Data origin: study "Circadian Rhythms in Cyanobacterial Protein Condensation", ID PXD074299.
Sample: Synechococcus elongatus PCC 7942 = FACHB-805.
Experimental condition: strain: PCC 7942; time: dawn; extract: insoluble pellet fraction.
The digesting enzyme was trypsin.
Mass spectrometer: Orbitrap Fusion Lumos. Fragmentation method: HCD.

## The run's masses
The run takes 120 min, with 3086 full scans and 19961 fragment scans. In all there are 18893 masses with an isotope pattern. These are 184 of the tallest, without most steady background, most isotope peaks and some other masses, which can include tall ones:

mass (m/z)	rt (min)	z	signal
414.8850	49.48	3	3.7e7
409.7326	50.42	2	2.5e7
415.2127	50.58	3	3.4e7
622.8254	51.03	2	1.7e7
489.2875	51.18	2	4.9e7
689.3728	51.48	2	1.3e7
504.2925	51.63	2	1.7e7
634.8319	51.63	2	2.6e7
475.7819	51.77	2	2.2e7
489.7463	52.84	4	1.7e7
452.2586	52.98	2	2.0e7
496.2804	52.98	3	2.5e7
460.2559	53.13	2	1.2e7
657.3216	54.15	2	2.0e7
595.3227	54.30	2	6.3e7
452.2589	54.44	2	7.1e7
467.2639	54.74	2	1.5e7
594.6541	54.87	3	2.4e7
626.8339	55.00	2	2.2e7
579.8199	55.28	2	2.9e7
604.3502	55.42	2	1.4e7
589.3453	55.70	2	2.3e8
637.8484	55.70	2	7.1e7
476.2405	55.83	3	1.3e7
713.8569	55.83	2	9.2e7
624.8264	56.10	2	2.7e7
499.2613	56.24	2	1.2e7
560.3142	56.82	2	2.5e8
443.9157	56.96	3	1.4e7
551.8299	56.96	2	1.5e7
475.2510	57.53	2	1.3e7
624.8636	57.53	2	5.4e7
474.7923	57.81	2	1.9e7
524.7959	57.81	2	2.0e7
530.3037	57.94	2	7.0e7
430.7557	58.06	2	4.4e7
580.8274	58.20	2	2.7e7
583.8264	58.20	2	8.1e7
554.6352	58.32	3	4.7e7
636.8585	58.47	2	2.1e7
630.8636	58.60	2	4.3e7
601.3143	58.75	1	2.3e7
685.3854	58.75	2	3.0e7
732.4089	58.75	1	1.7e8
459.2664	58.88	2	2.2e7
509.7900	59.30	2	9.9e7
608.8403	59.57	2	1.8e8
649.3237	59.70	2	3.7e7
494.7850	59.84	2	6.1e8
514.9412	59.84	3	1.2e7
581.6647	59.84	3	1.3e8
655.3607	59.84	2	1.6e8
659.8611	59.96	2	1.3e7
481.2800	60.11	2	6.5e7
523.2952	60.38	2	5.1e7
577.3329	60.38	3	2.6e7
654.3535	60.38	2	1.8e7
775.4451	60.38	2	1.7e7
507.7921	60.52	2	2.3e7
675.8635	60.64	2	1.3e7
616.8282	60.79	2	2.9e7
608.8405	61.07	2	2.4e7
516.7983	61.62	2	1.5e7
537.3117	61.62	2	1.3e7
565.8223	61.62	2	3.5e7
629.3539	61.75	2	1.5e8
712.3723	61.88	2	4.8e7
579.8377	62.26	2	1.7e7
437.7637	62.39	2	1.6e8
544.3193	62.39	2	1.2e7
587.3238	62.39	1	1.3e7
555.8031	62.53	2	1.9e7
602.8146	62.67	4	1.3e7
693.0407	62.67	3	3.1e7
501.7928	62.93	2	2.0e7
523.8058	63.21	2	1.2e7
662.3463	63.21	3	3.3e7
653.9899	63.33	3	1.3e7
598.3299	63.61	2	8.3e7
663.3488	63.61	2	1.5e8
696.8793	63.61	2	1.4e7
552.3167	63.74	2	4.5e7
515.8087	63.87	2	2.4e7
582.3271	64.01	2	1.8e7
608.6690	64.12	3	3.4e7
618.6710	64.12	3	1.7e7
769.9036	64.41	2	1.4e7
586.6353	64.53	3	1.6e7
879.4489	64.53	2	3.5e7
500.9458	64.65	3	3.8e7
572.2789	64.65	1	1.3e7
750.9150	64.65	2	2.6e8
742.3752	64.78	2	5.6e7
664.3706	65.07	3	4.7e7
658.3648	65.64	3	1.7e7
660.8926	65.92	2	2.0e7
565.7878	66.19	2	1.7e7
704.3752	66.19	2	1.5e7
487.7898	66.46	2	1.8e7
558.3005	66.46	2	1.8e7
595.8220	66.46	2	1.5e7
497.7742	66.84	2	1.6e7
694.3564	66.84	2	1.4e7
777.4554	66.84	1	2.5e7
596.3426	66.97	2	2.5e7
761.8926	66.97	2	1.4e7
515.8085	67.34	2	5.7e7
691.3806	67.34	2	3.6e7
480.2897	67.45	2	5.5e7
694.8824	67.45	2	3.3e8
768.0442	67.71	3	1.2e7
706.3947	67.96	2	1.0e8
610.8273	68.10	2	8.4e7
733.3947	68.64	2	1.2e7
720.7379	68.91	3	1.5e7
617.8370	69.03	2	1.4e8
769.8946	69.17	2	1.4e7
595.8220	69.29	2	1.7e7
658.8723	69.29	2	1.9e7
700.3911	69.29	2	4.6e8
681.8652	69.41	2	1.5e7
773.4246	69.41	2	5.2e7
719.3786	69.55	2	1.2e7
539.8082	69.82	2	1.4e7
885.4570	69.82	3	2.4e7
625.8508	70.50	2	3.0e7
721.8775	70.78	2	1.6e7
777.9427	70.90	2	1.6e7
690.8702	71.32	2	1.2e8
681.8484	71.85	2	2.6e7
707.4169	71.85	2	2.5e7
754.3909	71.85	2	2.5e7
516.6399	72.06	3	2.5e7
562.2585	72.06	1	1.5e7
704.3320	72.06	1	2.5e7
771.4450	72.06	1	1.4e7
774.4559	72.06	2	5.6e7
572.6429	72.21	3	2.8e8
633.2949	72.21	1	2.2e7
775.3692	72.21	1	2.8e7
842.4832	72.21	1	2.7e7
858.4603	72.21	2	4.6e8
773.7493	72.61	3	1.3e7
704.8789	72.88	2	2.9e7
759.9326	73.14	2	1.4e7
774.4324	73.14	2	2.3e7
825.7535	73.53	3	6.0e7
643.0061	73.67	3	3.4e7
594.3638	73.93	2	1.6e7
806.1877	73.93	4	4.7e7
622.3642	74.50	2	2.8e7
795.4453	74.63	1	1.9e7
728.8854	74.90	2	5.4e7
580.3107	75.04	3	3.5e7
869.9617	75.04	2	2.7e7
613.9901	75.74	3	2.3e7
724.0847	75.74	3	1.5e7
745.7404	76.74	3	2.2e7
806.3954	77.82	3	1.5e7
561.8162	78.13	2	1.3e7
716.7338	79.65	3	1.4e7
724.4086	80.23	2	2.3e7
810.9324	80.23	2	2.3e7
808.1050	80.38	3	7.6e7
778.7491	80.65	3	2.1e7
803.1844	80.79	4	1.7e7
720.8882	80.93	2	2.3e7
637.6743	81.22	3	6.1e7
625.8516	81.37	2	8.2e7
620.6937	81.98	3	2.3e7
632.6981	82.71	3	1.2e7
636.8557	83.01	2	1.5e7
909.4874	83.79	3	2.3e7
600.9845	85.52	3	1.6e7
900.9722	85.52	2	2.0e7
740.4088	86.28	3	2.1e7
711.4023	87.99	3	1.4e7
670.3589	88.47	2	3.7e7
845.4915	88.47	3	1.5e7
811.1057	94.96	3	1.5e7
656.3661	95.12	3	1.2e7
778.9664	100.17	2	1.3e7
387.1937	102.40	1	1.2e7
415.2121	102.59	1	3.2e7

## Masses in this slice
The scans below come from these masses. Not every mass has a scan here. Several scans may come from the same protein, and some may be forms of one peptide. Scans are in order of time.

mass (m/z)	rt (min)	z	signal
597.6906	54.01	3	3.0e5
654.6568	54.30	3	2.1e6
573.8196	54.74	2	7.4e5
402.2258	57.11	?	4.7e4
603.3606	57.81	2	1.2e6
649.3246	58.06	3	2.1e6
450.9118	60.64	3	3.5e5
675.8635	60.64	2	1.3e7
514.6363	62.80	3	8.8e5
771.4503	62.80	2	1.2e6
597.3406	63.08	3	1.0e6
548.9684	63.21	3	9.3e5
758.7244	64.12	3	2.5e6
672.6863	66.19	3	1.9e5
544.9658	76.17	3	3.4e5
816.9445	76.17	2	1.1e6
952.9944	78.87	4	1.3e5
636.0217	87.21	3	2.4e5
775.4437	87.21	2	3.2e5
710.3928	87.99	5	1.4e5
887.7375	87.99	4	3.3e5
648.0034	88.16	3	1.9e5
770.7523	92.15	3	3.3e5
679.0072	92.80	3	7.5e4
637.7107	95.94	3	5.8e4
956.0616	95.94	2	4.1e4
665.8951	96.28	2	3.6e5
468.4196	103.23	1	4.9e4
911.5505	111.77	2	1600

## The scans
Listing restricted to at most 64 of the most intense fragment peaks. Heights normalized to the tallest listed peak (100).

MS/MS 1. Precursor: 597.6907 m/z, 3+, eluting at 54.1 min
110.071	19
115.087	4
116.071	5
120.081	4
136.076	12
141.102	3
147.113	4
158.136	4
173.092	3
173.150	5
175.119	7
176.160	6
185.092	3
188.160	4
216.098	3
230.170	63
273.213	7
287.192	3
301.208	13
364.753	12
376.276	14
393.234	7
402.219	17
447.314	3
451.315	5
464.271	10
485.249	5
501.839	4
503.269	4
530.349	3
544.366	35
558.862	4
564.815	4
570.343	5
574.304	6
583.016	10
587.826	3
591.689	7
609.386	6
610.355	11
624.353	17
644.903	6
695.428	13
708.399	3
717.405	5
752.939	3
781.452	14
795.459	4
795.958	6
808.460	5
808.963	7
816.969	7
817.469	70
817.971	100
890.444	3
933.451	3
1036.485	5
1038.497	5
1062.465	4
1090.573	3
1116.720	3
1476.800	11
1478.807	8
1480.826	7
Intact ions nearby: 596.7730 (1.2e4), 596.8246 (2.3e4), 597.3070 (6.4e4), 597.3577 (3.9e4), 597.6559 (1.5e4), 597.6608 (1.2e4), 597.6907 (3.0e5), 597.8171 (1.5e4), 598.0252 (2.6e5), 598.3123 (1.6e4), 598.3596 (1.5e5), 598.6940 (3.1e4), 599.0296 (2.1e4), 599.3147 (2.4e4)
Peptide matches:
* [TMT6plex]-GDTATGGTK[TMT6plex]PAK[TMT6plex], 99%
Annotated peaks: int(TGG) at 216.098, tag ion at 230.170, b1 at 287.192, y1 at 376.276, b2 at 402.219, y2 at 447.314, y4^2 at 451.315, y5^2 at 501.839, b3 at 503.269, y6^2 at 530.349, y3 at 544.366, y7^2 at 558.862, b4 at 574.304, p-H2O^3 at 591.689, y8^2 at 609.386, b9^2 at 624.353, y9^2 at 644.903, y10^2 at 695.428, b11^2 at 708.399, y11^2 at 752.939, b8 at 890.444, y7 at 1116.720

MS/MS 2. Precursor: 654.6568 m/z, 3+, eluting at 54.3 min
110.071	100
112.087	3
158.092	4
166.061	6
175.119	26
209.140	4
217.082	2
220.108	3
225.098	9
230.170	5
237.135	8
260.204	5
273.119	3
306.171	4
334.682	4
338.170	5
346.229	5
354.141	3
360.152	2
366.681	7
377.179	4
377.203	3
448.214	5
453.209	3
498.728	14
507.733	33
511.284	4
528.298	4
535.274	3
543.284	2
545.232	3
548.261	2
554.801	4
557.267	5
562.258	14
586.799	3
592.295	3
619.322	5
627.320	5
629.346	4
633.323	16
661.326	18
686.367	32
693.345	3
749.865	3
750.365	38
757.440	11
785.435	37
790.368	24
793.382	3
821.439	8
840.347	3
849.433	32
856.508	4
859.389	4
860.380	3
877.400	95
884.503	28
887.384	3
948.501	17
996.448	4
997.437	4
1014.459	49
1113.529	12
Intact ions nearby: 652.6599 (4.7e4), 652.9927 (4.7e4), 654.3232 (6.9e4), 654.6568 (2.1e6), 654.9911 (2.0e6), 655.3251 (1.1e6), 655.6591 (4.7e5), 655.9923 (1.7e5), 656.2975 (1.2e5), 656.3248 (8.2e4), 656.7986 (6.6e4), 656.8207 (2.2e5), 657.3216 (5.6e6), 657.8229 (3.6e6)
Peptide matches:
* [TMT6plex]-M[Oxidation]SAGTGVVHSEVNASDR, 99%
Annotated peaks: imm. H at 110.071, imm. R-NH3 at 112.087, y1-NH3 at 158.092, y1 at 175.119, int(VH-CO) at 209.140, int(SE) at 217.082, int(HS) at 225.098, tag ion at 230.170, int(VH) at 237.135, y2-NH3 at 273.119, int(HSE) at 354.141, y3-NH3 at 360.152, y3 at 377.179, b1 at 377.203, y4 at 448.214, int(VHSE) at 453.209, y9-H2O^2 at 498.728, y9^2 at 507.733, b4-CH4SO at 528.298, b3 at 535.274, b9^2 at 543.284, y5-NH3 at 545.232, y10-H2O^2 at 548.261, y10^2 at 557.267, y5 at 562.258, b10^2 at 586.799, b4 at 592.295, b5-CH4SO at 629.346, p-CH4SO^3 at 633.323, y6 at 661.326, b6-CH4SO at 686.367, b5 at 693.345, y15^2 at 749.865, b6 at 750.365, b7-CH4SO at 785.435, y7 at 790.368, a7 at 821.439, b7 at 849.433, y8-H2O at 859.389, y8-NH3 at 860.380, y8 at 877.400, b8-CH4SO at 884.503, b8 at 948.501, y9-H2O at 996.448, y9-NH3 at 997.437, y9 at 1014.459, y10 at 1113.529

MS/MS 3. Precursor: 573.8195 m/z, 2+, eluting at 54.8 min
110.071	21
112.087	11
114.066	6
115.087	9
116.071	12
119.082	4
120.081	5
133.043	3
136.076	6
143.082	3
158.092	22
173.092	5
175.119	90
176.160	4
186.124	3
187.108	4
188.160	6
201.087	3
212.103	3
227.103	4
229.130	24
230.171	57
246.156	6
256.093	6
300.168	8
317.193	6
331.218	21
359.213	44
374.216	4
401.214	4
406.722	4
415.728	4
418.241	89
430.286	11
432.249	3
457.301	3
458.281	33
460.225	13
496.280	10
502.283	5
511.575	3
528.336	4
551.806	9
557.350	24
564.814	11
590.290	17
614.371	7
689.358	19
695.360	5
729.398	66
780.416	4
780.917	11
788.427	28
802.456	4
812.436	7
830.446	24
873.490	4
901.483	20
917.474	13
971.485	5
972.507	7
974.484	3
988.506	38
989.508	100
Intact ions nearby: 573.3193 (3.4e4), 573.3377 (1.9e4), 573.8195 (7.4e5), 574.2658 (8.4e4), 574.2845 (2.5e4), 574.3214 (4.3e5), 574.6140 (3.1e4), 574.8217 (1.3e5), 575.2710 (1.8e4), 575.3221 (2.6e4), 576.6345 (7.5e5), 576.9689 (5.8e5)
Peptide matches:
* [TMT6plex]-EVVGN[Deamidated]TAAR, 99%
Annotated peaks: imm. R-NH3 at 112.087, int(AA-CO) at 115.087, int(AA) at 143.082, y1-NH3 at 158.092, int(TA) at 173.092, y1 at 175.119, y2-NH3 at 229.130, tag ion at 230.171, y2 at 246.156, y3-NH3 at 300.168, y3 at 317.193, a1 at 331.218, b1 at 359.213, y4-NH3 at 401.214, y4 at 418.241, a2 at 430.286, b2 at 458.281, b3 at 557.350, p-H2O^2 at 564.814, y6 at 590.290, b4 at 614.371, y7 at 689.358, b5 at 729.398, y8 at 788.427, a6 at 802.456, b6-H2O at 812.436, b6 at 830.446, a7 at 873.490, b7 at 901.483

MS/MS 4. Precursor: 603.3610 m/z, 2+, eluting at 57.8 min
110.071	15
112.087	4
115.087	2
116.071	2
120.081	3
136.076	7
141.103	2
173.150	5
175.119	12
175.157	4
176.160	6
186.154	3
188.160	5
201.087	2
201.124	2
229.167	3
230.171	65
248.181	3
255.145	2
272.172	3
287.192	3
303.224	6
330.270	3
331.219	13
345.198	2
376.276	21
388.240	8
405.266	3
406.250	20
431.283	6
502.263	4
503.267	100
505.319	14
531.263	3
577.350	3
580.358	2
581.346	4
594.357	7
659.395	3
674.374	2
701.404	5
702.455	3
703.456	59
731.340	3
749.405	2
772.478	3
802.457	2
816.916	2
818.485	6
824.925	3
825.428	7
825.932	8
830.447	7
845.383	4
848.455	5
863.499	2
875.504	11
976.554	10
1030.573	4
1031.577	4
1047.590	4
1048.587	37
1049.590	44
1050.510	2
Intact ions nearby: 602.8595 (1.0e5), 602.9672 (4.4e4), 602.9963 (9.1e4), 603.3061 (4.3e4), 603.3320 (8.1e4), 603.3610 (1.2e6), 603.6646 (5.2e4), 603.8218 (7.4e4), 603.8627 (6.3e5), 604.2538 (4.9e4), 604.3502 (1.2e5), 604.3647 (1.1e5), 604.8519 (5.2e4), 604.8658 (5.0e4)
Peptide matches:
* [TMT6plex]-TGN[Deamidated]VVEK[TMT6plex], 99%
Annotated peaks: tag ion at 230.171, a1 at 303.224, b1 at 331.219, y1 at 376.276, b2 at 388.240, b3 at 503.267, y2 at 505.319, p-H2O^2 at 594.357, b5 at 701.404, y4 at 703.456, a6 at 802.457, y5 at 818.485, b6 at 830.447, y6 at 875.504

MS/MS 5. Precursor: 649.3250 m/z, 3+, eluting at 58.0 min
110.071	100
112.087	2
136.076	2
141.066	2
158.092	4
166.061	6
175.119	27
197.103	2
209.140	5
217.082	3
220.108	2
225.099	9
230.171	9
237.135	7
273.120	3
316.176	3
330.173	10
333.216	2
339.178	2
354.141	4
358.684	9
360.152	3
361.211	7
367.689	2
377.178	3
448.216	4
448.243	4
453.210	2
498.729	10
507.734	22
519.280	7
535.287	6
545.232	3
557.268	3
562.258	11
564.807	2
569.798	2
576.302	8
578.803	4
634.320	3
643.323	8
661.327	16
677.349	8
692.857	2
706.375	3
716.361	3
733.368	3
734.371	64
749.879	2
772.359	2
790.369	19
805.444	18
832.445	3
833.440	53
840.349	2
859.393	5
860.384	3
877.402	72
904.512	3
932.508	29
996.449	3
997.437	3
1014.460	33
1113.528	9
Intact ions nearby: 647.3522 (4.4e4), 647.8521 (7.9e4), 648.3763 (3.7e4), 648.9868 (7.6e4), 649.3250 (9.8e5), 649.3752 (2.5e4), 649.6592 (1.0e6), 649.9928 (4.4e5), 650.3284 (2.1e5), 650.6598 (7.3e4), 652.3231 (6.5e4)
Against scan 2, this peptide measures about 16.00 Da lighter. The peaks in common include scan 2's y5, y6, y7, y8, y9, y9^2, y10 and y10^2. Moved by the same mass: scan 2's b1 to 361.211, b3 to 519.280, b4 to 576.302, b5 to 677.349, b6 to 734.371.
Peptide matches:
* [TMT6plex]-MSAGTGVVHSEVNASDR, 99%
Annotated peaks: imm. H at 110.071, imm. R-NH3 at 112.087, y1-NH3 at 158.092, y1 at 175.119, int(HS-CO) at 197.103, int(VH-CO) at 209.140, int(SE) at 217.082, int(HS) at 225.099, tag ion at 230.171, int(VH) at 237.135, y2-NH3 at 273.120, a1 at 333.216, int(HSE) at 354.141, y3-NH3 at 360.152, b1 at 361.211, y3 at 377.178, y4 at 448.216, b2 at 448.243, int(VHSE) at 453.210, y9-H2O^2 at 498.729, y9^2 at 507.734, b3 at 519.280, b9^2 at 535.287, y5-NH3 at 545.232, y10^2 at 557.268, y5 at 562.258, b10-H2O^2 at 569.798, b4 at 576.302, b10^2 at 578.803, b11-H2O^2 at 634.320, b11^2 at 643.323, y6 at 661.327, b5 at 677.349, b12^2 at 692.857, a6 at 706.375, b6-H2O at 716.361, b6 at 734.371, b13^2 at 749.879, y7-H2O at 772.359, y7 at 790.369, a7 at 805.444, b7 at 833.440, y8-H2O at 859.393, y8-H2O M+1 at 860.384, y8 at 877.402, a8 at 904.512, b8 at 932.508, y9-H2O at 996.449, y9-NH3 at 997.437, y9 at 1014.460, y10 at 1113.528

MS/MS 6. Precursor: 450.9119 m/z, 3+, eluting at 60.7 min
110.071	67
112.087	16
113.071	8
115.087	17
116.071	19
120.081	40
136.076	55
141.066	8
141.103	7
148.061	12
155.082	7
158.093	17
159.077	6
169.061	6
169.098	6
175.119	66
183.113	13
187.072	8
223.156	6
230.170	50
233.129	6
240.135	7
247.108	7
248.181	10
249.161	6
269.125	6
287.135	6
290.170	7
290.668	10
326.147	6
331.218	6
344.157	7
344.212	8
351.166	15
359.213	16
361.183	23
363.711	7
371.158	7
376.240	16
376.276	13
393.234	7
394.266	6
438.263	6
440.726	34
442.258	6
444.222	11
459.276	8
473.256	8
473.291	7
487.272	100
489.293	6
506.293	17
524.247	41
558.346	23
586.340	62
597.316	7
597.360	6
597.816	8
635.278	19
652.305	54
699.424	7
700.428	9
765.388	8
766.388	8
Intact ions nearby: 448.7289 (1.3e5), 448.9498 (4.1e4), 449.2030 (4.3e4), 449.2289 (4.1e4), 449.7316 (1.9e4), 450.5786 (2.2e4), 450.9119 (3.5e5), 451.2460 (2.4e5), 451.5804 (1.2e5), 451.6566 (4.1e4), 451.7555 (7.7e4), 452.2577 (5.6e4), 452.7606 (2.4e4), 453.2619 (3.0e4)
Peptide matches:
* [TMT6plex]-EQVIQYGER, 99%
Annotated peaks: imm. R-NH3 at 112.087, imm. Y at 136.076, y1-NH3 at 158.093, int(GE-CO) at 159.077, int(GE-H2O) at 169.061, y1 at 175.119, int(GE) at 187.072, tag ion at 230.170, y2-NH3 at 287.135, a1 at 331.218, y3-NH3 at 344.157, b1 at 359.213, y3 at 361.183, a2 at 459.276, b2 at 487.272, y4 at 524.247, a3 at 558.346, b3 at 586.340, y5-NH3 at 635.278, y5 at 652.305, b4 at 699.424, y6 at 765.388

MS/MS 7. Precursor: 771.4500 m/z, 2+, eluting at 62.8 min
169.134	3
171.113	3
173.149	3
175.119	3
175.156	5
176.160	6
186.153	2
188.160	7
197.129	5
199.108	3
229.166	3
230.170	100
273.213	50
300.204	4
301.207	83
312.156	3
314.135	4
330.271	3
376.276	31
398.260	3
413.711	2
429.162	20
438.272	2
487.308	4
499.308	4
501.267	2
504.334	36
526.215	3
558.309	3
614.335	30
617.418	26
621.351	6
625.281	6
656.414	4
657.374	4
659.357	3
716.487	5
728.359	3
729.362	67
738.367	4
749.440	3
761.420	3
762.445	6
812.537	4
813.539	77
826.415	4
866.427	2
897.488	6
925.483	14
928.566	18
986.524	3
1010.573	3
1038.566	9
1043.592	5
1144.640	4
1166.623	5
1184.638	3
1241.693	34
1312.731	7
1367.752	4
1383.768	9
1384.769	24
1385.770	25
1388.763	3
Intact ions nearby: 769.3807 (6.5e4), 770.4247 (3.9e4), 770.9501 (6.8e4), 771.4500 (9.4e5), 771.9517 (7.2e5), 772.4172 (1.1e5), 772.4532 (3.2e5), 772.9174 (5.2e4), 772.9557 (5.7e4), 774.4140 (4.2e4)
Peptide matches:
* [TMT6plex]-APTDDPVIQK[TMT6plex], 99%
Annotated peaks: int(PV-CO) at 169.134, int(PT-CO) at 171.113, int(PV) at 197.129, int(PT) at 199.108, tag ion at 230.170, a1 at 273.213, b1 at 301.207, int(DPV) at 312.156, int(PTD) at 314.135, y1 at 376.276, b2 at 398.260, int(PTDD) at 429.162, int(PVIQ) at 438.272, y2-NH3 at 487.308, b3 at 499.308, y2 at 504.334, int(PTDDP) at 526.215, b4 at 614.335, y3 at 617.418, y9^2 at 621.351, int(PTDDPV) at 625.281, y4 at 716.487, b5 at 729.362, p-H2O^2 at 762.445, y5 at 813.539, b6 at 826.415, a7 at 897.488, b7 at 925.483, y6 at 928.566, a8 at 1010.573, b8 at 1038.566, y7 at 1043.592, y8 at 1144.640, b9 at 1166.623, y9 at 1241.693

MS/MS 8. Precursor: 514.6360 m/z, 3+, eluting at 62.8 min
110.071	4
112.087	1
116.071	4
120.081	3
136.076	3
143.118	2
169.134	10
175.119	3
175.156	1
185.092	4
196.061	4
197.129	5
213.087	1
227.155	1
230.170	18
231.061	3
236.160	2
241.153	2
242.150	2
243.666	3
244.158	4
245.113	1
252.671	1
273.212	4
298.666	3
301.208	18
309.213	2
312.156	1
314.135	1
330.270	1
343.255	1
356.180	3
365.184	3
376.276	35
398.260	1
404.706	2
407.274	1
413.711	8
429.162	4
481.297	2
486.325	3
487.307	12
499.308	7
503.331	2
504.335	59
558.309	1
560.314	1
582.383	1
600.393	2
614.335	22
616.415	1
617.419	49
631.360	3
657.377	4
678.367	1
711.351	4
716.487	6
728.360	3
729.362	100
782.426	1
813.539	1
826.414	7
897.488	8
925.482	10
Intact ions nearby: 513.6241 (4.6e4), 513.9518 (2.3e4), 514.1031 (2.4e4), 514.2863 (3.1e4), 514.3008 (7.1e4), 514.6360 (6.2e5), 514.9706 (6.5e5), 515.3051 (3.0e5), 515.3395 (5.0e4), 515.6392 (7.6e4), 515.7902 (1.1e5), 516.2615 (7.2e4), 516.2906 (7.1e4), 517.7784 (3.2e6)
Same neutral mass as scan 7, in a different charge state and at about the same time. The peaks in common include scan 7's b5, b6, b7, y1, y2, y3, y4 and y5.
Peptide matches:
* [TMT6plex]-APTDDPVIQK[TMT6plex], 99%
Annotated peaks: int(PV-CO) at 169.134, int(DP-CO) at 185.092, int(PV) at 197.129, int(DP) at 213.087, tag ion at 230.170, int(DD) at 231.061, int(IQ) at 242.150, y2-NH3^2 at 244.158, y2^2 at 252.671, a1 at 273.212, b1 at 301.208, y3^2 at 309.213, int(DPV) at 312.156, int(PTD) at 314.135, y1 at 376.276, b2 at 398.260, y5^2 at 407.274, int(PTDD) at 429.162, b3-H2O at 481.297, y2-H2O at 486.325, y2-NH3 at 487.307, b3 at 499.308, y2 at 504.335, y3-NH3 at 600.393, b4 at 614.335, y3 at 617.419, b5-H2O at 711.351, y4 at 716.487, b5 at 729.362, y5 at 813.539, b6 at 826.414, a7 at 897.488, b7 at 925.482

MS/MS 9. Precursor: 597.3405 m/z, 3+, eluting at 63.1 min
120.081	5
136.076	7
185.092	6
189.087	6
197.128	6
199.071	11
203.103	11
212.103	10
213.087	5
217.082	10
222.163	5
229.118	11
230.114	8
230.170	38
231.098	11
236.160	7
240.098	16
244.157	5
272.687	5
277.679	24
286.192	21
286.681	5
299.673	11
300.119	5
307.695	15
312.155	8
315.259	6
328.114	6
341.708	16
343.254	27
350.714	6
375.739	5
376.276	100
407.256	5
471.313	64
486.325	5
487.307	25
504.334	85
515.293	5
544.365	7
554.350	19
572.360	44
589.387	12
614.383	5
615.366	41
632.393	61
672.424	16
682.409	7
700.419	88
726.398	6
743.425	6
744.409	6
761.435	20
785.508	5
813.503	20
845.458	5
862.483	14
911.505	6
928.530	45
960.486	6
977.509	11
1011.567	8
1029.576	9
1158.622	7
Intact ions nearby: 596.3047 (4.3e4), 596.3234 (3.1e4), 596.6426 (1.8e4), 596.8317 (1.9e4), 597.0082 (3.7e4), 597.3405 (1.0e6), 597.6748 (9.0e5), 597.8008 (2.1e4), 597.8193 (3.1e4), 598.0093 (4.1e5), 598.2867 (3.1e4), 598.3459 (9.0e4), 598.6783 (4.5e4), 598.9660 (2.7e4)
Peptide matches:
* [TMT6plex]-LQTQLDTEQQK[TMT6plex], 99%
Annotated peaks: int(DT-CO) at 189.087, int(DT-H2O) at 199.071, int(TE-CO) at 203.103, int(QT-H2O) at 212.103, int(TE-H2O) at 213.087, int(DT) at 217.082, int(LD) at 229.118, int(QT) at 230.114, tag ion at 230.170, int(TE) at 231.098, y2-NH3^2 at 244.157, a1 at 315.259, b1 at 343.254, y1 at 376.276, b2 at 471.313, y2-H2O at 486.325, y2-NH3 at 487.307, y2 at 504.334, a3 at 544.365, b3-H2O at 554.350, b3 at 572.360, y3-H2O at 614.383, y3-NH3 at 615.366, y3 at 632.393, a4 at 672.424, b4-H2O at 682.409, b4 at 700.419, y4-H2O at 743.425, y4-NH3 at 744.409, y4 at 761.435, a5 at 785.508, b5 at 813.503, y5-NH3 at 845.458, y5 at 862.483, b6-NH3 at 911.505, b6 at 928.530, y6-NH3 at 960.486, y6 at 977.509, b7-H2O at 1011.567, b7 at 1029.576, b8 at 1158.622

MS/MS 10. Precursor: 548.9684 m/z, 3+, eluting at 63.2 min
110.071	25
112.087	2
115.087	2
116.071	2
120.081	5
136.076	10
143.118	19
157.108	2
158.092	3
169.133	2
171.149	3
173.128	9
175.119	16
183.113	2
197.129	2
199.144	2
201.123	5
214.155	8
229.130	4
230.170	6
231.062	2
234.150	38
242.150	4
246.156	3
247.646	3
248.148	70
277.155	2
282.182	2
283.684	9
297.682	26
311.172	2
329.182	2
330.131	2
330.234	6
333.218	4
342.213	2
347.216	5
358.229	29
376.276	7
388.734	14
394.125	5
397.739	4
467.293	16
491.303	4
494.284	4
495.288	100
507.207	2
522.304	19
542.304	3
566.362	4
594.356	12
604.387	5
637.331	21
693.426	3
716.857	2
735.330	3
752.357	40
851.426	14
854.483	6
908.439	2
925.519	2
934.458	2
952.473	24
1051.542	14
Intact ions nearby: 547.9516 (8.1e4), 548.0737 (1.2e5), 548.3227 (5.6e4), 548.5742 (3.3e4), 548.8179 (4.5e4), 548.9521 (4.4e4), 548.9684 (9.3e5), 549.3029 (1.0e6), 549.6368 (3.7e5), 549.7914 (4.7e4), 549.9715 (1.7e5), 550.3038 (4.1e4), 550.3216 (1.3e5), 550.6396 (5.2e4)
Peptide matches:
* [TMT6plex]-GAHVVTVN[Deamidated]DYLAR, 99%
Annotated peaks: imm. H at 110.071, imm. R-NH3 at 112.087, imm. Y at 136.076, y1-H2O at 157.108, y1-NH3 at 158.092, int(VV-CO) at 171.149, int(VT-CO) at 173.128, y1 at 175.119, int(VT-H2O) at 183.113, int(VV) at 199.144, int(VT) at 201.123, y2-NH3 at 229.130, tag ion at 230.170, int(N[Deamidated]D) at 231.062, y2 at 246.156, b3^2 at 248.148, int(YL) at 277.155, b4^2 at 297.682, int(VN[Deamidated]D) at 330.131, a2 at 330.234, y3-NH3 at 342.213, b5^2 at 347.216, b2 at 358.229, b6-H2O^2 at 388.734, int(N[Deamidated]DY) at 394.125, b6^2 at 397.739, a3 at 467.293, b3 at 495.288, int(N[Deamidated]DYL) at 507.207, y4 at 522.304, a4 at 566.362, b4 at 594.356, y5 at 637.331, b5 at 693.426, y6-NH3 at 735.330, y6 at 752.357, y7 at 851.426, y8-H2O at 934.458, y8 at 952.473, y9 at 1051.542

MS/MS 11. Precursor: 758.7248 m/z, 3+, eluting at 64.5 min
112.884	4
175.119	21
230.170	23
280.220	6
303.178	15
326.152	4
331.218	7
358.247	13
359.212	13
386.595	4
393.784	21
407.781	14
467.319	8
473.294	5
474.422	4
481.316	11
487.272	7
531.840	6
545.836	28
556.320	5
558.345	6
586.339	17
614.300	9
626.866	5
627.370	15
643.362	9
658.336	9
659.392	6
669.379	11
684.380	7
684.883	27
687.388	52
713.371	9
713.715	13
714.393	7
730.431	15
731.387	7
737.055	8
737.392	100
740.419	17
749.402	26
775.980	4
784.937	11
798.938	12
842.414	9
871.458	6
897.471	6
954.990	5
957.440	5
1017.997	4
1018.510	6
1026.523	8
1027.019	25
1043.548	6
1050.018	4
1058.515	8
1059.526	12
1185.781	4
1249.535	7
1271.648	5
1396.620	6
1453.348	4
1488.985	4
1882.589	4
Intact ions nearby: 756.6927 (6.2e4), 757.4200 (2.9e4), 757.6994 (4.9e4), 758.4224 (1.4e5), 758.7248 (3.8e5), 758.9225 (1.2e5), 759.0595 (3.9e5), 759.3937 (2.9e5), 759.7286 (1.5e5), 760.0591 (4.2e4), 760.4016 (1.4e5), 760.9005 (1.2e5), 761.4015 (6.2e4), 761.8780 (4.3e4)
Peptide matches:
* [TMT6plex]-K[TMT6plex]QVFEYDEVM[Oxidation]NNQR, 99%
Annotated peaks: y1 at 175.119, tag ion at 230.170, y2 at 303.178, b2^2 at 358.247, b3^2 at 407.781, b4^2 at 481.316, b5^2 at 545.836, y5-CH4SO at 614.300, b6^2 at 627.370, b7^2 at 684.883, y6-CH4SO at 713.371, p-CH4SO^3 at 737.392, b8^2 at 749.402, b9^2 at 798.938, y7-CH4SO at 842.414, y8-CH4SO at 957.440, y10-CH4SO at 1249.535, y11-CH4SO at 1396.620

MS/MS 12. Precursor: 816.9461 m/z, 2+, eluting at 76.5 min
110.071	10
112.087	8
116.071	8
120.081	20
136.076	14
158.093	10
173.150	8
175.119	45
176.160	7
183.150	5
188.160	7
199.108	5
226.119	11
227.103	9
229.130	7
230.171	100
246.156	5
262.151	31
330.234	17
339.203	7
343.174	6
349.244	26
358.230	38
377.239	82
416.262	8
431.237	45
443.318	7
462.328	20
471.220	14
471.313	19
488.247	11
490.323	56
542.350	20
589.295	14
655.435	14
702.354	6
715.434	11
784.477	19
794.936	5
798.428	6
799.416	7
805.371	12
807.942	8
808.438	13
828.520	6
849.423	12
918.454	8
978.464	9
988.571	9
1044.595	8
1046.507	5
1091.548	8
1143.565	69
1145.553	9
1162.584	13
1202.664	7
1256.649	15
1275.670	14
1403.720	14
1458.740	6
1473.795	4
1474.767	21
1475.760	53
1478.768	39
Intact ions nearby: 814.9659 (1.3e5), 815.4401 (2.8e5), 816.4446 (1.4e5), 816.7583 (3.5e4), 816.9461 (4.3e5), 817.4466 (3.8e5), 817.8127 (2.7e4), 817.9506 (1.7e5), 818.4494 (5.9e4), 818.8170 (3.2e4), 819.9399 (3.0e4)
Peptide matches:
* [TMT6plex]-QLALEFGVDANAR, 99%
Annotated peaks: imm. R-NH3 at 112.087, imm. F at 120.081, y1-NH3 at 158.093, y1 at 175.119, y2-NH3 at 229.130, tag ion at 230.171, y2 at 246.156, a1 at 330.234, y3-NH3 at 343.174, b1 at 358.230, y4 at 431.237, a2 at 443.318, b2 at 471.313, b3 at 542.350, b4 at 655.435, y7 at 702.354, b5 at 784.477, p-H2O^2 at 807.942, p-NH3^2 at 808.438, y8 at 849.423, y9 at 978.464, b7 at 988.571, y10 at 1091.548, y11-NH3 at 1145.553, y11 at 1162.584, b9 at 1202.664, y12 at 1275.670

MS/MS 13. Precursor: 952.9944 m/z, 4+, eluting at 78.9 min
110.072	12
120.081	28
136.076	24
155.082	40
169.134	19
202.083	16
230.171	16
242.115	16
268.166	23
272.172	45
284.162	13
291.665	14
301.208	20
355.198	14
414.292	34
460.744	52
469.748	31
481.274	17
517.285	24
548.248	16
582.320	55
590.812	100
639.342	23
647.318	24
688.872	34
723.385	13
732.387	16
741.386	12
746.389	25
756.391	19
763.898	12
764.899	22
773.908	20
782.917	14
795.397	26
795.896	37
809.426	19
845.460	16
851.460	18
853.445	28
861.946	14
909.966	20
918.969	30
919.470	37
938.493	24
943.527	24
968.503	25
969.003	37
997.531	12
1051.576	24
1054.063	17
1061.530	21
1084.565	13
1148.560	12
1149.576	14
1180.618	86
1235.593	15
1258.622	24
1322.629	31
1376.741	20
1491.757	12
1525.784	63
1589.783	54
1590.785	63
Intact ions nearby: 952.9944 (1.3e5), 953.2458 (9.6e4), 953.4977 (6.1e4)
Peptide matches:
* [TMT6plex]-NHTPTASIEPVSTASN[Deamidated]VIGLPGLSSSSEVVVM[Oxidation]EPR, 80%
* [TMT6plex]-NHTPTASIEPVSTASNVIGLPGLSSSSEVVVM[Oxidation]EPR isolated at M+1, 10%
Annotated peaks, taking the likeliest candidate: imm. H at 110.072, int(PG) at 155.082, tag ion at 230.171, int(GLP) at 268.166, y2 at 272.172, int(PVS) at 284.162, b3^2 at 291.665, int(PGLS) at 355.198, b7-H2O^2 at 460.744, b7^2 at 469.748, b2 at 481.274, b8-H2O^2 at 517.285, y4 at 548.248, b3 at 582.320, b9^2 at 590.812, b10^2 at 639.342, y5 at 647.318, b11^2 at 688.872, b12-H2O^2 at 723.385, b12^2 at 732.387, y6 at 746.389, b13-H2O^2 at 773.908, b13^2 at 782.917, y15^2 at 795.397, y15^2 M+1 at 795.896, b14-H2O^2 at 809.426, y7 at 845.460, b6 at 851.460, b15-NH3^2 at 853.445, b15^2 at 861.946, b16^2 at 919.470, b7 at 938.493, b17^2 at 969.003, y9-CH4SO at 997.531, b8 at 1051.576, b19^2 at 1054.063, y9 at 1061.530, y10-CH4SO at 1084.565, y10 at 1148.560, y10 M+1 at 1149.576, b9 at 1180.618, y11 at 1235.593, y12-CH4SO at 1258.622, y12 at 1322.629, b11 at 1376.741, y15-CH4SO at 1525.784, y15 at 1589.783, y15 M+1 at 1590.785

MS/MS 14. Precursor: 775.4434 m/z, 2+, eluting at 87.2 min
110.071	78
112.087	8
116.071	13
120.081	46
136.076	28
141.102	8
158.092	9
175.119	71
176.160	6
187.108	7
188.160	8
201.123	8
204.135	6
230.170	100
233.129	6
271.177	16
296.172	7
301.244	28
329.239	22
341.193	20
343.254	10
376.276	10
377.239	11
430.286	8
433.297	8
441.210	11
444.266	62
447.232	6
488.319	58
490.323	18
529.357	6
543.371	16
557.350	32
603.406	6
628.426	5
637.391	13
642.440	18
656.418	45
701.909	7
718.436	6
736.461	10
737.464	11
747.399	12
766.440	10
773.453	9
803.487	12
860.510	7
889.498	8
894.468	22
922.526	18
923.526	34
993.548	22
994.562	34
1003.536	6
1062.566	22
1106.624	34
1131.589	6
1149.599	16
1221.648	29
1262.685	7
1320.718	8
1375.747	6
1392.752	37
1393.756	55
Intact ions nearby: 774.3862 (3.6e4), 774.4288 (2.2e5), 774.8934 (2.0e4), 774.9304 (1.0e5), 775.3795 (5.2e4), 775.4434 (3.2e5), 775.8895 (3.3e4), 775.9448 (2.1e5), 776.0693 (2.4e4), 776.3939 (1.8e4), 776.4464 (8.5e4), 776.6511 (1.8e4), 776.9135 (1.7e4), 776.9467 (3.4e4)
Peptide matches:
* [TMT6plex]-VDLVFGSN[Deamidated]SILR, 99%
Annotated peaks: imm. R-NH3 at 112.087, imm. F at 120.081, y1-NH3 at 158.092, y1 at 175.119, int(SI) at 201.123, tag ion at 230.170, y2-NH3 at 271.177, a1 at 301.244, b1 at 329.239, b2 at 444.266, y4 at 488.319, a3 at 529.357, b3 at 557.350, a4 at 628.426, b4 at 656.418, y7 at 747.399, p-H2O^2 at 766.440, b5 at 803.487, b6 at 860.510, y8 at 894.468, b8 at 1062.566, y10 at 1106.624, b9-H2O at 1131.589, b9 at 1149.599, y11 at 1221.648, b10 at 1262.685

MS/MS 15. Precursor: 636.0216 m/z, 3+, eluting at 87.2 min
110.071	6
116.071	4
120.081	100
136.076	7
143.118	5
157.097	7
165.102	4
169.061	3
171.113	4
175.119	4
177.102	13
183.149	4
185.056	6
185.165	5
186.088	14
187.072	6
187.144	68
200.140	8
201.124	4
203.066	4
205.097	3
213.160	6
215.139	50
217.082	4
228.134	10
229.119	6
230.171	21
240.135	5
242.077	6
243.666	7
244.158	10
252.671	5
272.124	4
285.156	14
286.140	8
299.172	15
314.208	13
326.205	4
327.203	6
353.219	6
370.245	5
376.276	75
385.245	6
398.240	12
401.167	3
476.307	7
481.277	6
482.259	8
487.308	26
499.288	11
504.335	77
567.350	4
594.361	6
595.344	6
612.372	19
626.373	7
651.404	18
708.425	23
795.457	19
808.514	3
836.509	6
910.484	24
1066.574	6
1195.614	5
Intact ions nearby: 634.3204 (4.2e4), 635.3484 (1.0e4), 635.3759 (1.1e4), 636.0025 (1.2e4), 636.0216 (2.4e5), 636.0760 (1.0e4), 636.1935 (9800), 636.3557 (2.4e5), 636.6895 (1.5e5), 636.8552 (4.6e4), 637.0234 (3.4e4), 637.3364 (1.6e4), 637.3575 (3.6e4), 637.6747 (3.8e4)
Peptide matches:
* TLVANLVEGVDSGFQK[TMT6plex], 99%
Annotated peaks: imm. F at 120.081, int(VA-CO) at 143.118, int(GV) at 157.097, int(EG-H2O) at 169.061, int(VA) at 171.113, int(GF-CO) at 177.102, int(DS-H2O) at 185.056, int(LV-CO) at 185.165, int(AN) at 186.088, int(EG) at 187.072, a2 at 187.144, int(NL-CO) at 200.140, int(VE-CO) at 201.124, int(DS) at 203.066, int(GF) at 205.097, int(LV) at 213.160, b2 at 215.139, int(NL) at 228.134, int(VE) at 229.119, tag ion at 230.171, y2-NH3^2 at 244.158, y2^2 at 252.671, int(GVD) at 272.124, int(VAN) at 285.156, int(VEG) at 286.140, int(ANL) at 299.172, b3 at 314.208, y3^2 at 326.205, int(NLV) at 327.203, y1 at 376.276, b4 at 385.245, int(LVAN) at 398.240, int(EGVD) at 401.167, b5-H2O at 481.277, b5-NH3 at 482.259, y2-NH3 at 487.308, b5 at 499.288, y2 at 504.335, b6-H2O at 594.361, b6-NH3 at 595.344, b6 at 612.372, y3 at 651.404, y4 at 708.425, y5 at 795.457, y6 at 910.484, y8 at 1066.574, y9 at 1195.614

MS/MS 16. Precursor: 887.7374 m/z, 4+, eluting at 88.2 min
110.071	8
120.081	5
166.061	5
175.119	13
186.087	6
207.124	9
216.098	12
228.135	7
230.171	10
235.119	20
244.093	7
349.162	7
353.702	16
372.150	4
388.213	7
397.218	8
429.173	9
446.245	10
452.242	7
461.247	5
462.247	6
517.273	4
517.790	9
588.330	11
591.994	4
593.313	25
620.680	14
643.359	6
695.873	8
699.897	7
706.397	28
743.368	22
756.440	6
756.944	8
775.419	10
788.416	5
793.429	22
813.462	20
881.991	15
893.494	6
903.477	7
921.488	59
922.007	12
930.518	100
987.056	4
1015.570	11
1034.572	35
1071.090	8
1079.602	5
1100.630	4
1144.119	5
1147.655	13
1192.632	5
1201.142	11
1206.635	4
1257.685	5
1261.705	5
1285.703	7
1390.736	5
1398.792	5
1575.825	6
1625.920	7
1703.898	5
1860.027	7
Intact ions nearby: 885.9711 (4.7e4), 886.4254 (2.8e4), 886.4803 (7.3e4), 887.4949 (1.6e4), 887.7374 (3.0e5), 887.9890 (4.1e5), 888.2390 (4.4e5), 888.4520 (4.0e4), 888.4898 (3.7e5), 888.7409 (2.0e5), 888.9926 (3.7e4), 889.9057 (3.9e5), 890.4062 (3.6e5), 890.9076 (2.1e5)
Peptide matches:
* [TMT6plex]-SEFLSQLLNEQGIPHNLLNAK[TMT6plex]PENVER, 99%
Annotated peaks: imm. H at 110.071, imm. F at 120.081, y1 at 175.119, int(QG) at 186.087, int(PH-CO) at 207.124, int(SQ) at 216.098, int(LN) at 228.135, tag ion at 230.171, int(PH) at 235.119, int(NE) at 244.093, int(PHN) at 349.162, int(NEQ) at 372.150, int(NEQG) at 429.173, b2 at 446.245, int(IPHN) at 462.247, y4 at 517.273, y13^3 at 588.330, b3 at 593.313, y14^3 at 620.680, y9^2 at 643.359, y10^2 at 699.897, b4 at 706.397, y6 at 743.368, y11^2 at 756.440, y11^2 M+1 at 756.944, b5-H2O at 775.419, b5 at 793.429, y12^2 at 813.462, y13^2 at 881.991, a6 at 893.494, b6-H2O at 903.477, b6 at 921.488, y14-NH3^2 at 922.007, y14^2 at 930.518, y15^2 at 987.056, y16^2 at 1015.570, b7 at 1034.572, y17-NH3^2 at 1071.090, y17^2 at 1079.602, y7 at 1100.630, y18^2 at 1144.119, b8 at 1147.655, y19-NH3^2 at 1192.632, y19^2 at 1201.142, y20^2 at 1257.685, b9 at 1261.705, y9 at 1285.703, b10 at 1390.736, y10 at 1398.792, b12 at 1575.825, y12 at 1625.920, y14 at 1860.027

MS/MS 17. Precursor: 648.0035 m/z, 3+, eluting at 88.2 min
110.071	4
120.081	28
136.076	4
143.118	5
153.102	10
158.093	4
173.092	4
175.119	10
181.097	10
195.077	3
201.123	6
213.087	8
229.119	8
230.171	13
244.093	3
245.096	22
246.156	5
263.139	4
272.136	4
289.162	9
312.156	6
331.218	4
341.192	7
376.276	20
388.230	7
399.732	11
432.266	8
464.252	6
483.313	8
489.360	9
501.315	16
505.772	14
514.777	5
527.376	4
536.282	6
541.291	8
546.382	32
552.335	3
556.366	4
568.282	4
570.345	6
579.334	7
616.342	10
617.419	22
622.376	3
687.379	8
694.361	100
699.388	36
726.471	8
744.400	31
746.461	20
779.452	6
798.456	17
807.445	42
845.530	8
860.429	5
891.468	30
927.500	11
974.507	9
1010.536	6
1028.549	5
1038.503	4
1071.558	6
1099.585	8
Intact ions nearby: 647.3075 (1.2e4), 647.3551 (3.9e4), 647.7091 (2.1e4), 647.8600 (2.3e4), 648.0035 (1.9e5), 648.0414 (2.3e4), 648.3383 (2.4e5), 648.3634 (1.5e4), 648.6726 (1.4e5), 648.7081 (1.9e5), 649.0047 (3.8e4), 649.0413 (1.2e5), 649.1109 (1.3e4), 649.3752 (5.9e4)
Peptide matches:
* [TMT6plex]-TTFDLPM[Oxidation]FGADLVGGR, 99%
Annotated peaks: imm. F at 120.081, y1-NH3 at 158.093, y1 at 175.119, int(DL-CO) at 201.123, int(DL) at 229.119, tag ion at 230.171, int(GAD) at 244.093, int(PM[Oxidation]) at 245.096, y3-NH3 at 272.136, y3 at 289.162, b1 at 331.218, y4 at 388.230, b2 at 432.266, y5 at 501.315, y11-CH4SO^2 at 536.282, y11^2 at 568.282, b3 at 579.334, y6 at 616.342, y7 at 687.379, b4 at 694.361, y8 at 744.400, a5 at 779.452, b5 at 807.445, y9 at 891.468, y10-CH4SO at 974.507, y10 at 1038.503, y11-CH4SO at 1071.558
Looks chimeric with: [TMT6plex]-GPVSEVETAVEAGLK[TMT6plex]/3 at m/z 648.71, with y1 at 376.276, b3 at 483.313, y2 at 489.360, y3 at 546.382, b4 at 570.345, y4 at 617.419, b5 at 699.388, y5 at 746.461, b6 at 798.456, y6 at 845.530, b7 at 927.500, b8 at 1028.549, b9 at 1099.585

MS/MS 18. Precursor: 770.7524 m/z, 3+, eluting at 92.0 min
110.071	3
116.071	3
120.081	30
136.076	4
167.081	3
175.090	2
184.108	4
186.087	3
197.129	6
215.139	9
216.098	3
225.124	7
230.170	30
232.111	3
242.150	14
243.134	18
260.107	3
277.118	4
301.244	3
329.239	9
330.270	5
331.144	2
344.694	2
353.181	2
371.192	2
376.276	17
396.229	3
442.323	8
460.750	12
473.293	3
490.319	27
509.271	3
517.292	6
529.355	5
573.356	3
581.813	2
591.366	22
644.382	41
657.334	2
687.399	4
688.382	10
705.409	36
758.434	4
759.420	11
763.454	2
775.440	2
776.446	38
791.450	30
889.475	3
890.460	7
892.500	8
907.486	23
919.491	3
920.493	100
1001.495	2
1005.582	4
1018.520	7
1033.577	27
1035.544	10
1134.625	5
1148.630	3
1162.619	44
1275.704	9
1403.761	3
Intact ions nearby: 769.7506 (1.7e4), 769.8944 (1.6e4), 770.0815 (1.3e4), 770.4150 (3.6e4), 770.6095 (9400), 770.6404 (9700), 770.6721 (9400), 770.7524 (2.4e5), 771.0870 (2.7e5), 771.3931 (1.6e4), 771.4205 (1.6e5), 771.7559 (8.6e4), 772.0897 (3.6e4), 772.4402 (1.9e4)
Peptide matches:
* [TMT6plex]-VLSDFELELQMANTNK[TMT6plex], 99%
Annotated peaks: imm. F at 120.081, int(AN) at 186.087, int(EL-CO) at 215.139, int(NT) at 216.098, int(EL-H2O) at 225.124, tag ion at 230.170, int(QM-CO) at 232.111, int(LQ) at 242.150, int(EL) at 243.134, int(QM) at 260.107, int(FE) at 277.118, a1 at 301.244, b1 at 329.239, int(QMA) at 331.144, y4-NH3^2 at 344.694, int(ELQ-H2O) at 353.181, int(ELQ) at 371.192, y1 at 376.276, b2 at 442.323, y2-NH3 at 473.293, y2 at 490.319, y7-H2O^2 at 509.271, b3 at 529.355, y3-H2O at 573.356, y3 at 591.366, b4 at 644.382, y4-H2O at 687.399, y4-NH3 at 688.382, y4 at 705.409, y5-H2O at 758.434, y5-NH3 at 759.420, a5 at 763.454, y5 at 776.446, b5 at 791.450, y6-H2O at 889.475, y6-NH3 at 890.460, a6 at 892.500, y6 at 907.486, b6 at 920.493, a7 at 1005.582, y7-NH3 at 1018.520, b7 at 1033.577, y7 at 1035.544, a8 at 1134.625, y8 at 1148.630, b8 at 1162.619, b9 at 1275.704, b10 at 1403.761

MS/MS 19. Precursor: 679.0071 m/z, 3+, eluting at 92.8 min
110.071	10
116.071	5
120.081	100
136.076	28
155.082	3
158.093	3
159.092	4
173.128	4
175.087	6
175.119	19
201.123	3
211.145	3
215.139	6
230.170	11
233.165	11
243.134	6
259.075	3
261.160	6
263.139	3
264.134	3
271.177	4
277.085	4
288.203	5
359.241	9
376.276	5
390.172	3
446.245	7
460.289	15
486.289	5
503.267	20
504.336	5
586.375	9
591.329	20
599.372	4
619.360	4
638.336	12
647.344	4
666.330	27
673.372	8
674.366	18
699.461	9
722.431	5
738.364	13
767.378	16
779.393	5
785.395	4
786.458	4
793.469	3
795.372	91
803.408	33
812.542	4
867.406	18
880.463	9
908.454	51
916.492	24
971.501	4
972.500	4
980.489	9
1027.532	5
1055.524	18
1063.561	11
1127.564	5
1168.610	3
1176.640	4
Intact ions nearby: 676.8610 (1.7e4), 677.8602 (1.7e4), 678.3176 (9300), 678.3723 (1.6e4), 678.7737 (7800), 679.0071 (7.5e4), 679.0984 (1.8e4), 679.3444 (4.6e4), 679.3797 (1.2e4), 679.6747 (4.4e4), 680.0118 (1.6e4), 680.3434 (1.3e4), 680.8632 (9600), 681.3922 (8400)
Peptide matches:
* [TMT6plex]-SEGYELFLEM[Oxidation]MTAIR, 95%
Annotated peaks: imm. F at 120.081, imm. Y at 136.076, y1-NH3 at 158.093, y1 at 175.119, int(EL-CO) at 215.139, tag ion at 230.170, int(LF-CO) at 233.165, int(EL) at 243.134, int(EM[Oxidation]-H2O) at 259.075, int(LF) at 261.160, y2-NH3 at 271.177, int(EM[Oxidation]) at 277.085, y2 at 288.203, y3 at 359.241, int(LEM[Oxidation]) at 390.172, b2 at 446.245, y4 at 460.289, b3 at 503.267, y5 at 591.329, a4 at 638.336, b4 at 666.330, y6-CH4SO at 674.366, y6 at 738.364, a5 at 767.378, b5 at 795.372, y7-CH4SO at 803.408, y7 at 867.406, a6 at 880.463, b6 at 908.454, y8-CH4SO at 916.492, y8 at 980.489, a7 at 1027.532, b7 at 1055.524, y9-CH4SO at 1063.561, y9 at 1127.564, b8 at 1168.610, y10-CH4SO at 1176.640

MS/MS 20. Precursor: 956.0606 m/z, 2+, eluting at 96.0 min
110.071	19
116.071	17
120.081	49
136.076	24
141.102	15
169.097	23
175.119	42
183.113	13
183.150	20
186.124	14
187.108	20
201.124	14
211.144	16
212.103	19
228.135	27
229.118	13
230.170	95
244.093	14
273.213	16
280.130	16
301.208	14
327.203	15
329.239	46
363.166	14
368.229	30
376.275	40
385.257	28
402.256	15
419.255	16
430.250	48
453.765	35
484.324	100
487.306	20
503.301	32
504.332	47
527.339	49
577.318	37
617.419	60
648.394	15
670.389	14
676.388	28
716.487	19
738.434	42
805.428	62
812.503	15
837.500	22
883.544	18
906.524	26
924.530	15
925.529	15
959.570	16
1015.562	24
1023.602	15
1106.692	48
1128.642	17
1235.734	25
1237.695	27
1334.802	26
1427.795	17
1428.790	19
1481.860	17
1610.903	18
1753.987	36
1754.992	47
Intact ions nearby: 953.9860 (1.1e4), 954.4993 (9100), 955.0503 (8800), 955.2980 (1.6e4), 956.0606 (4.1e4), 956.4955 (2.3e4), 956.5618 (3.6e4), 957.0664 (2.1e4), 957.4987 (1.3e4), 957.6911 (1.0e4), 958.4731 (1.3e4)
Peptide matches:
* [TMT6plex]-AEFVEPLLLADVPLR, 99%
Annotated peaks: imm. F at 120.081, y1 at 175.119, tag ion at 230.170, a1 at 273.213, b1 at 301.208, y3-NH3 at 368.229, y3 at 385.257, a2 at 402.256, b2 at 430.250, y4 at 484.324, b3 at 577.318, a4 at 648.394, y6 at 670.389, b4 at 676.388, b5 at 805.428, b7 at 1015.562, y10 at 1106.692, b8 at 1128.642, y11 at 1235.734, y12 at 1334.802, b11 at 1427.795, b11 M+1 at 1428.790, y13 at 1481.860, y14 at 1610.903

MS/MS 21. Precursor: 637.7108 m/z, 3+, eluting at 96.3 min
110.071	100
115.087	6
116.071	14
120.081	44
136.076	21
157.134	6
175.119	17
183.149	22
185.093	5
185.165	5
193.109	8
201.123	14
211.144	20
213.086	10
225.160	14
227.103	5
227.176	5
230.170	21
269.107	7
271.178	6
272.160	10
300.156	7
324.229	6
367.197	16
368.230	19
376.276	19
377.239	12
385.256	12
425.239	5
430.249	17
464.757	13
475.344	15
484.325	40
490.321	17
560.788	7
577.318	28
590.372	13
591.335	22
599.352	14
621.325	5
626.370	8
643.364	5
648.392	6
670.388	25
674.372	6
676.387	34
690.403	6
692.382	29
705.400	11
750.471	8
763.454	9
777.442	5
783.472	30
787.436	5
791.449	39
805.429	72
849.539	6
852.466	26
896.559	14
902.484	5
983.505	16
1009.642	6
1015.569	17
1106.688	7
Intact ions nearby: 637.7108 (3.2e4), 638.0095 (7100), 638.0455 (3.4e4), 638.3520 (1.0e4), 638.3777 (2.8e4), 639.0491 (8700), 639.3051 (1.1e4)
Same neutral mass as scan 20, in a different charge state and at about the same time. The peaks in common include that scan's b4, b5, b7, y1, y3, y4, y6 and y10.
Peptide matches:
* [TMT6plex]-AEFVEPLLLADVPLR, 99%
Annotated peaks: imm. F at 120.081, y1 at 175.119, tag ion at 230.170, y2-NH3 at 271.178, int(LAD) at 300.156, int(PLL) at 324.229, y3-NH3 at 368.230, y3 at 385.256, int(DVPL) at 425.239, b2 at 430.249, y4 at 484.325, b3 at 577.318, y5 at 599.352, a4 at 648.392, y6 at 670.388, b4 at 676.387, a5 at 777.442, y7 at 783.472, b5 at 805.429, y8 at 896.559, b6 at 902.484, y9 at 1009.642, b7 at 1015.569, y10 at 1106.688

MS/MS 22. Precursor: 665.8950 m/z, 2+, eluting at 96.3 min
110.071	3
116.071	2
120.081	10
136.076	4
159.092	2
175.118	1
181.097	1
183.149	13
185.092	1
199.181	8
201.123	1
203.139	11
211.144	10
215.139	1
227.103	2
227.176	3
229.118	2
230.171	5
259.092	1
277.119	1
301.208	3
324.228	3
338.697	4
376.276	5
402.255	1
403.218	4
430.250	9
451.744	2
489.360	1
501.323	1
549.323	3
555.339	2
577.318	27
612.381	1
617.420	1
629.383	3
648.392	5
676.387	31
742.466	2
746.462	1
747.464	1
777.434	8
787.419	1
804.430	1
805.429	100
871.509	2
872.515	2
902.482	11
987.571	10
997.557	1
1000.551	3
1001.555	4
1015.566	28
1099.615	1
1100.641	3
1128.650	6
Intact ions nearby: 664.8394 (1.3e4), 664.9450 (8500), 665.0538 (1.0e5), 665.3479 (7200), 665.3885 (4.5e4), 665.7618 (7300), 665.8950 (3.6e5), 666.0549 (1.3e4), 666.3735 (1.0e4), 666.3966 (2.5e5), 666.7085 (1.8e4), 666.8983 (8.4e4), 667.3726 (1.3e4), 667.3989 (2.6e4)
Relative to scan 20, this peptide measures about 580.33 Da lighter. Shared peaks include that scan's b1, b2, b3, b4, b5, b7 and b8.
Peptide matches:
* [TMT6plex]-AEFVEPLLLA, 99%
Annotated peaks: imm. F at 120.081, int(PL-CO) at 183.149, int(LL-CO) at 199.181, int(VE-CO) at 201.123, y2 at 203.139, int(PL) at 211.144, int(EP) at 227.103, int(LL) at 227.176, int(VE) at 229.118, tag ion at 230.171, int(EF) at 277.119, b1 at 301.208, int(PLL) at 324.228, a2 at 402.255, b2 at 430.250, a3 at 549.323, b3 at 577.318, a4 at 648.392, b4 at 676.387, a5 at 777.434, b5-H2O at 787.419, b5 at 805.429, b6 at 902.482, a7 at 987.571, b7-H2O at 997.557, b7 at 1015.566, a8 at 1100.641, b8 at 1128.650

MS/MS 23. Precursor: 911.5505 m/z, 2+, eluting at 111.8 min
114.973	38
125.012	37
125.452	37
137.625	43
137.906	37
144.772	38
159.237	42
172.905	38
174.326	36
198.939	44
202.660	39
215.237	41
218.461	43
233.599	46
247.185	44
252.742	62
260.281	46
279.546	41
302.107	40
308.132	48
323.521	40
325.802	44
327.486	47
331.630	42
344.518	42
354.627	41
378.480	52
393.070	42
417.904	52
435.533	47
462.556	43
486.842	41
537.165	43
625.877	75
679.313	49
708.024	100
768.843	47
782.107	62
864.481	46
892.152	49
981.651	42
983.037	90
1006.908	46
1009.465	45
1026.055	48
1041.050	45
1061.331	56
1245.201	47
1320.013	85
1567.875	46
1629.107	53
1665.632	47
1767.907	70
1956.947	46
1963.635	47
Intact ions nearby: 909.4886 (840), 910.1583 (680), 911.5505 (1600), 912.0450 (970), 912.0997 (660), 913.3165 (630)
Peptide matches: unassigned

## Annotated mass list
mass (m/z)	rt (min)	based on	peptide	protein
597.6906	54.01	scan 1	[TMT6plex]-GDTATGGTK[TMT6plex]PAK[TMT6plex]	efp
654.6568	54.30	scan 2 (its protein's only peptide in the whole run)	[TMT6plex]-M[Oxidation]SAGTGVVHSEVNASDR	Pirin-like (Q31MJ3) (rests on one peptide)
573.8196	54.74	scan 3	[TMT6plex]-EVVGN[Deamidated]TAAR	rplF
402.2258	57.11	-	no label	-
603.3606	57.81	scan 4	[TMT6plex]-TGN[Deamidated]VVEK[TMT6plex]	efp
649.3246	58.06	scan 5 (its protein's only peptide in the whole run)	[TMT6plex]-MSAGTGVVHSEVNASDR	Pirin-like (Q31MJ3) (rests on one peptide)
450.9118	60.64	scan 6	[TMT6plex]-EQVIQYGER	secA
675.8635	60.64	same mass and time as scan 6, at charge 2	[TMT6plex]-EQVIQYGER	secA
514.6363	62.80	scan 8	[TMT6plex]-APTDDPVIQK[TMT6plex]	secA
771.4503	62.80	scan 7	[TMT6plex]-APTDDPVIQK[TMT6plex]	secA
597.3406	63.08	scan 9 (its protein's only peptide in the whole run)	[TMT6plex]-LQTQLDTEQQK[TMT6plex]	Secretion protein HlyD (Q31NE0) (rests on one peptide)
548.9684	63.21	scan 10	[TMT6plex]-GAHVVTVN[Deamidated]DYLAR	secA
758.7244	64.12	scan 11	[TMT6plex]-K[TMT6plex]QVFEYDEVM[Oxidation]NNQR	secA
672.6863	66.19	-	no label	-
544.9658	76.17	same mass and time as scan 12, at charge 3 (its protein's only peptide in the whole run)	[TMT6plex]-QLALEFGVDANAR	HAD-superfamily IA hydrolase, REG-2-like (Q31K80) (rests on one peptide)
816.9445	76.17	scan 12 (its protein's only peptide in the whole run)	[TMT6plex]-QLALEFGVDANAR	HAD-superfamily IA hydrolase, REG-2-like (Q31K80) (rests on one peptide)
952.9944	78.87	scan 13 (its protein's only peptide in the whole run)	[TMT6plex]-NHTPTASIEPVSTASN[Deamidated]VIGLPGLSSSSEVVVM[Oxidation]EPR (uncertain)	sepF (rests on one peptide)
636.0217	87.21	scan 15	TLVANLVEGVDSGFQK[TMT6plex]	rplF
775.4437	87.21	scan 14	[TMT6plex]-VDLVFGSN[Deamidated]SILR	katG
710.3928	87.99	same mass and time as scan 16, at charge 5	[TMT6plex]-SEFLSQLLNEQGIPHNLLNAK[TMT6plex]PENVER	secA
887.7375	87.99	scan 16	[TMT6plex]-SEFLSQLLNEQGIPHNLLNAK[TMT6plex]PENVER	secA
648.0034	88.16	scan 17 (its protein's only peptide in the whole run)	[TMT6plex]-TTFDLPM[Oxidation]FGADLVGGR	pcyA (rests on one peptide)
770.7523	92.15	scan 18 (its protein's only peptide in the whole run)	[TMT6plex]-VLSDFELELQMANTNK[TMT6plex]	coaD (rests on one peptide)
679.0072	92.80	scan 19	[TMT6plex]-SEGYELFLEM[Oxidation]MTAIR	secA
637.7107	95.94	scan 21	[TMT6plex]-AEFVEPLLLADVPLR	Iron-regulated ABC transporter permease protein SufD (Q31MF2)
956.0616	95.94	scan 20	[TMT6plex]-AEFVEPLLLADVPLR	Iron-regulated ABC transporter permease protein SufD (Q31MF2)
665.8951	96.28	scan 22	[TMT6plex]-AEFVEPLLLA	Iron-regulated ABC transporter permease protein SufD (Q31MF2)
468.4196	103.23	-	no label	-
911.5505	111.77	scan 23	no label	-

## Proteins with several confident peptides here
- Scans 1 and 4: 2 peptides of Elongation factor P (efp, Q54760). These scans cover residues 46-52 and 142-153 of its 185 residues.
- Scans 3 and 15: 2 peptides of Large ribosomal subunit protein uL6 (rplF, Q31L21). These scans cover residues 70-85 and 139-147 of its 179 residues.
- Scans 6, 7, 8, 10, 11, 16 and 19: 6 peptides of Protein translocase subunit SecA (secA, Q55357). These scans cover residues 129-141, 457-483, 621-630, 748-761, 779-787 and 911-925 of its 948 residues.
- Scans 20, 21 and 22: 2 peptides of Iron-regulated ABC transporter permease protein SufD (Synpcc7942_1737, Q31MF2). These scans cover residues 85-99 of its 442 residues.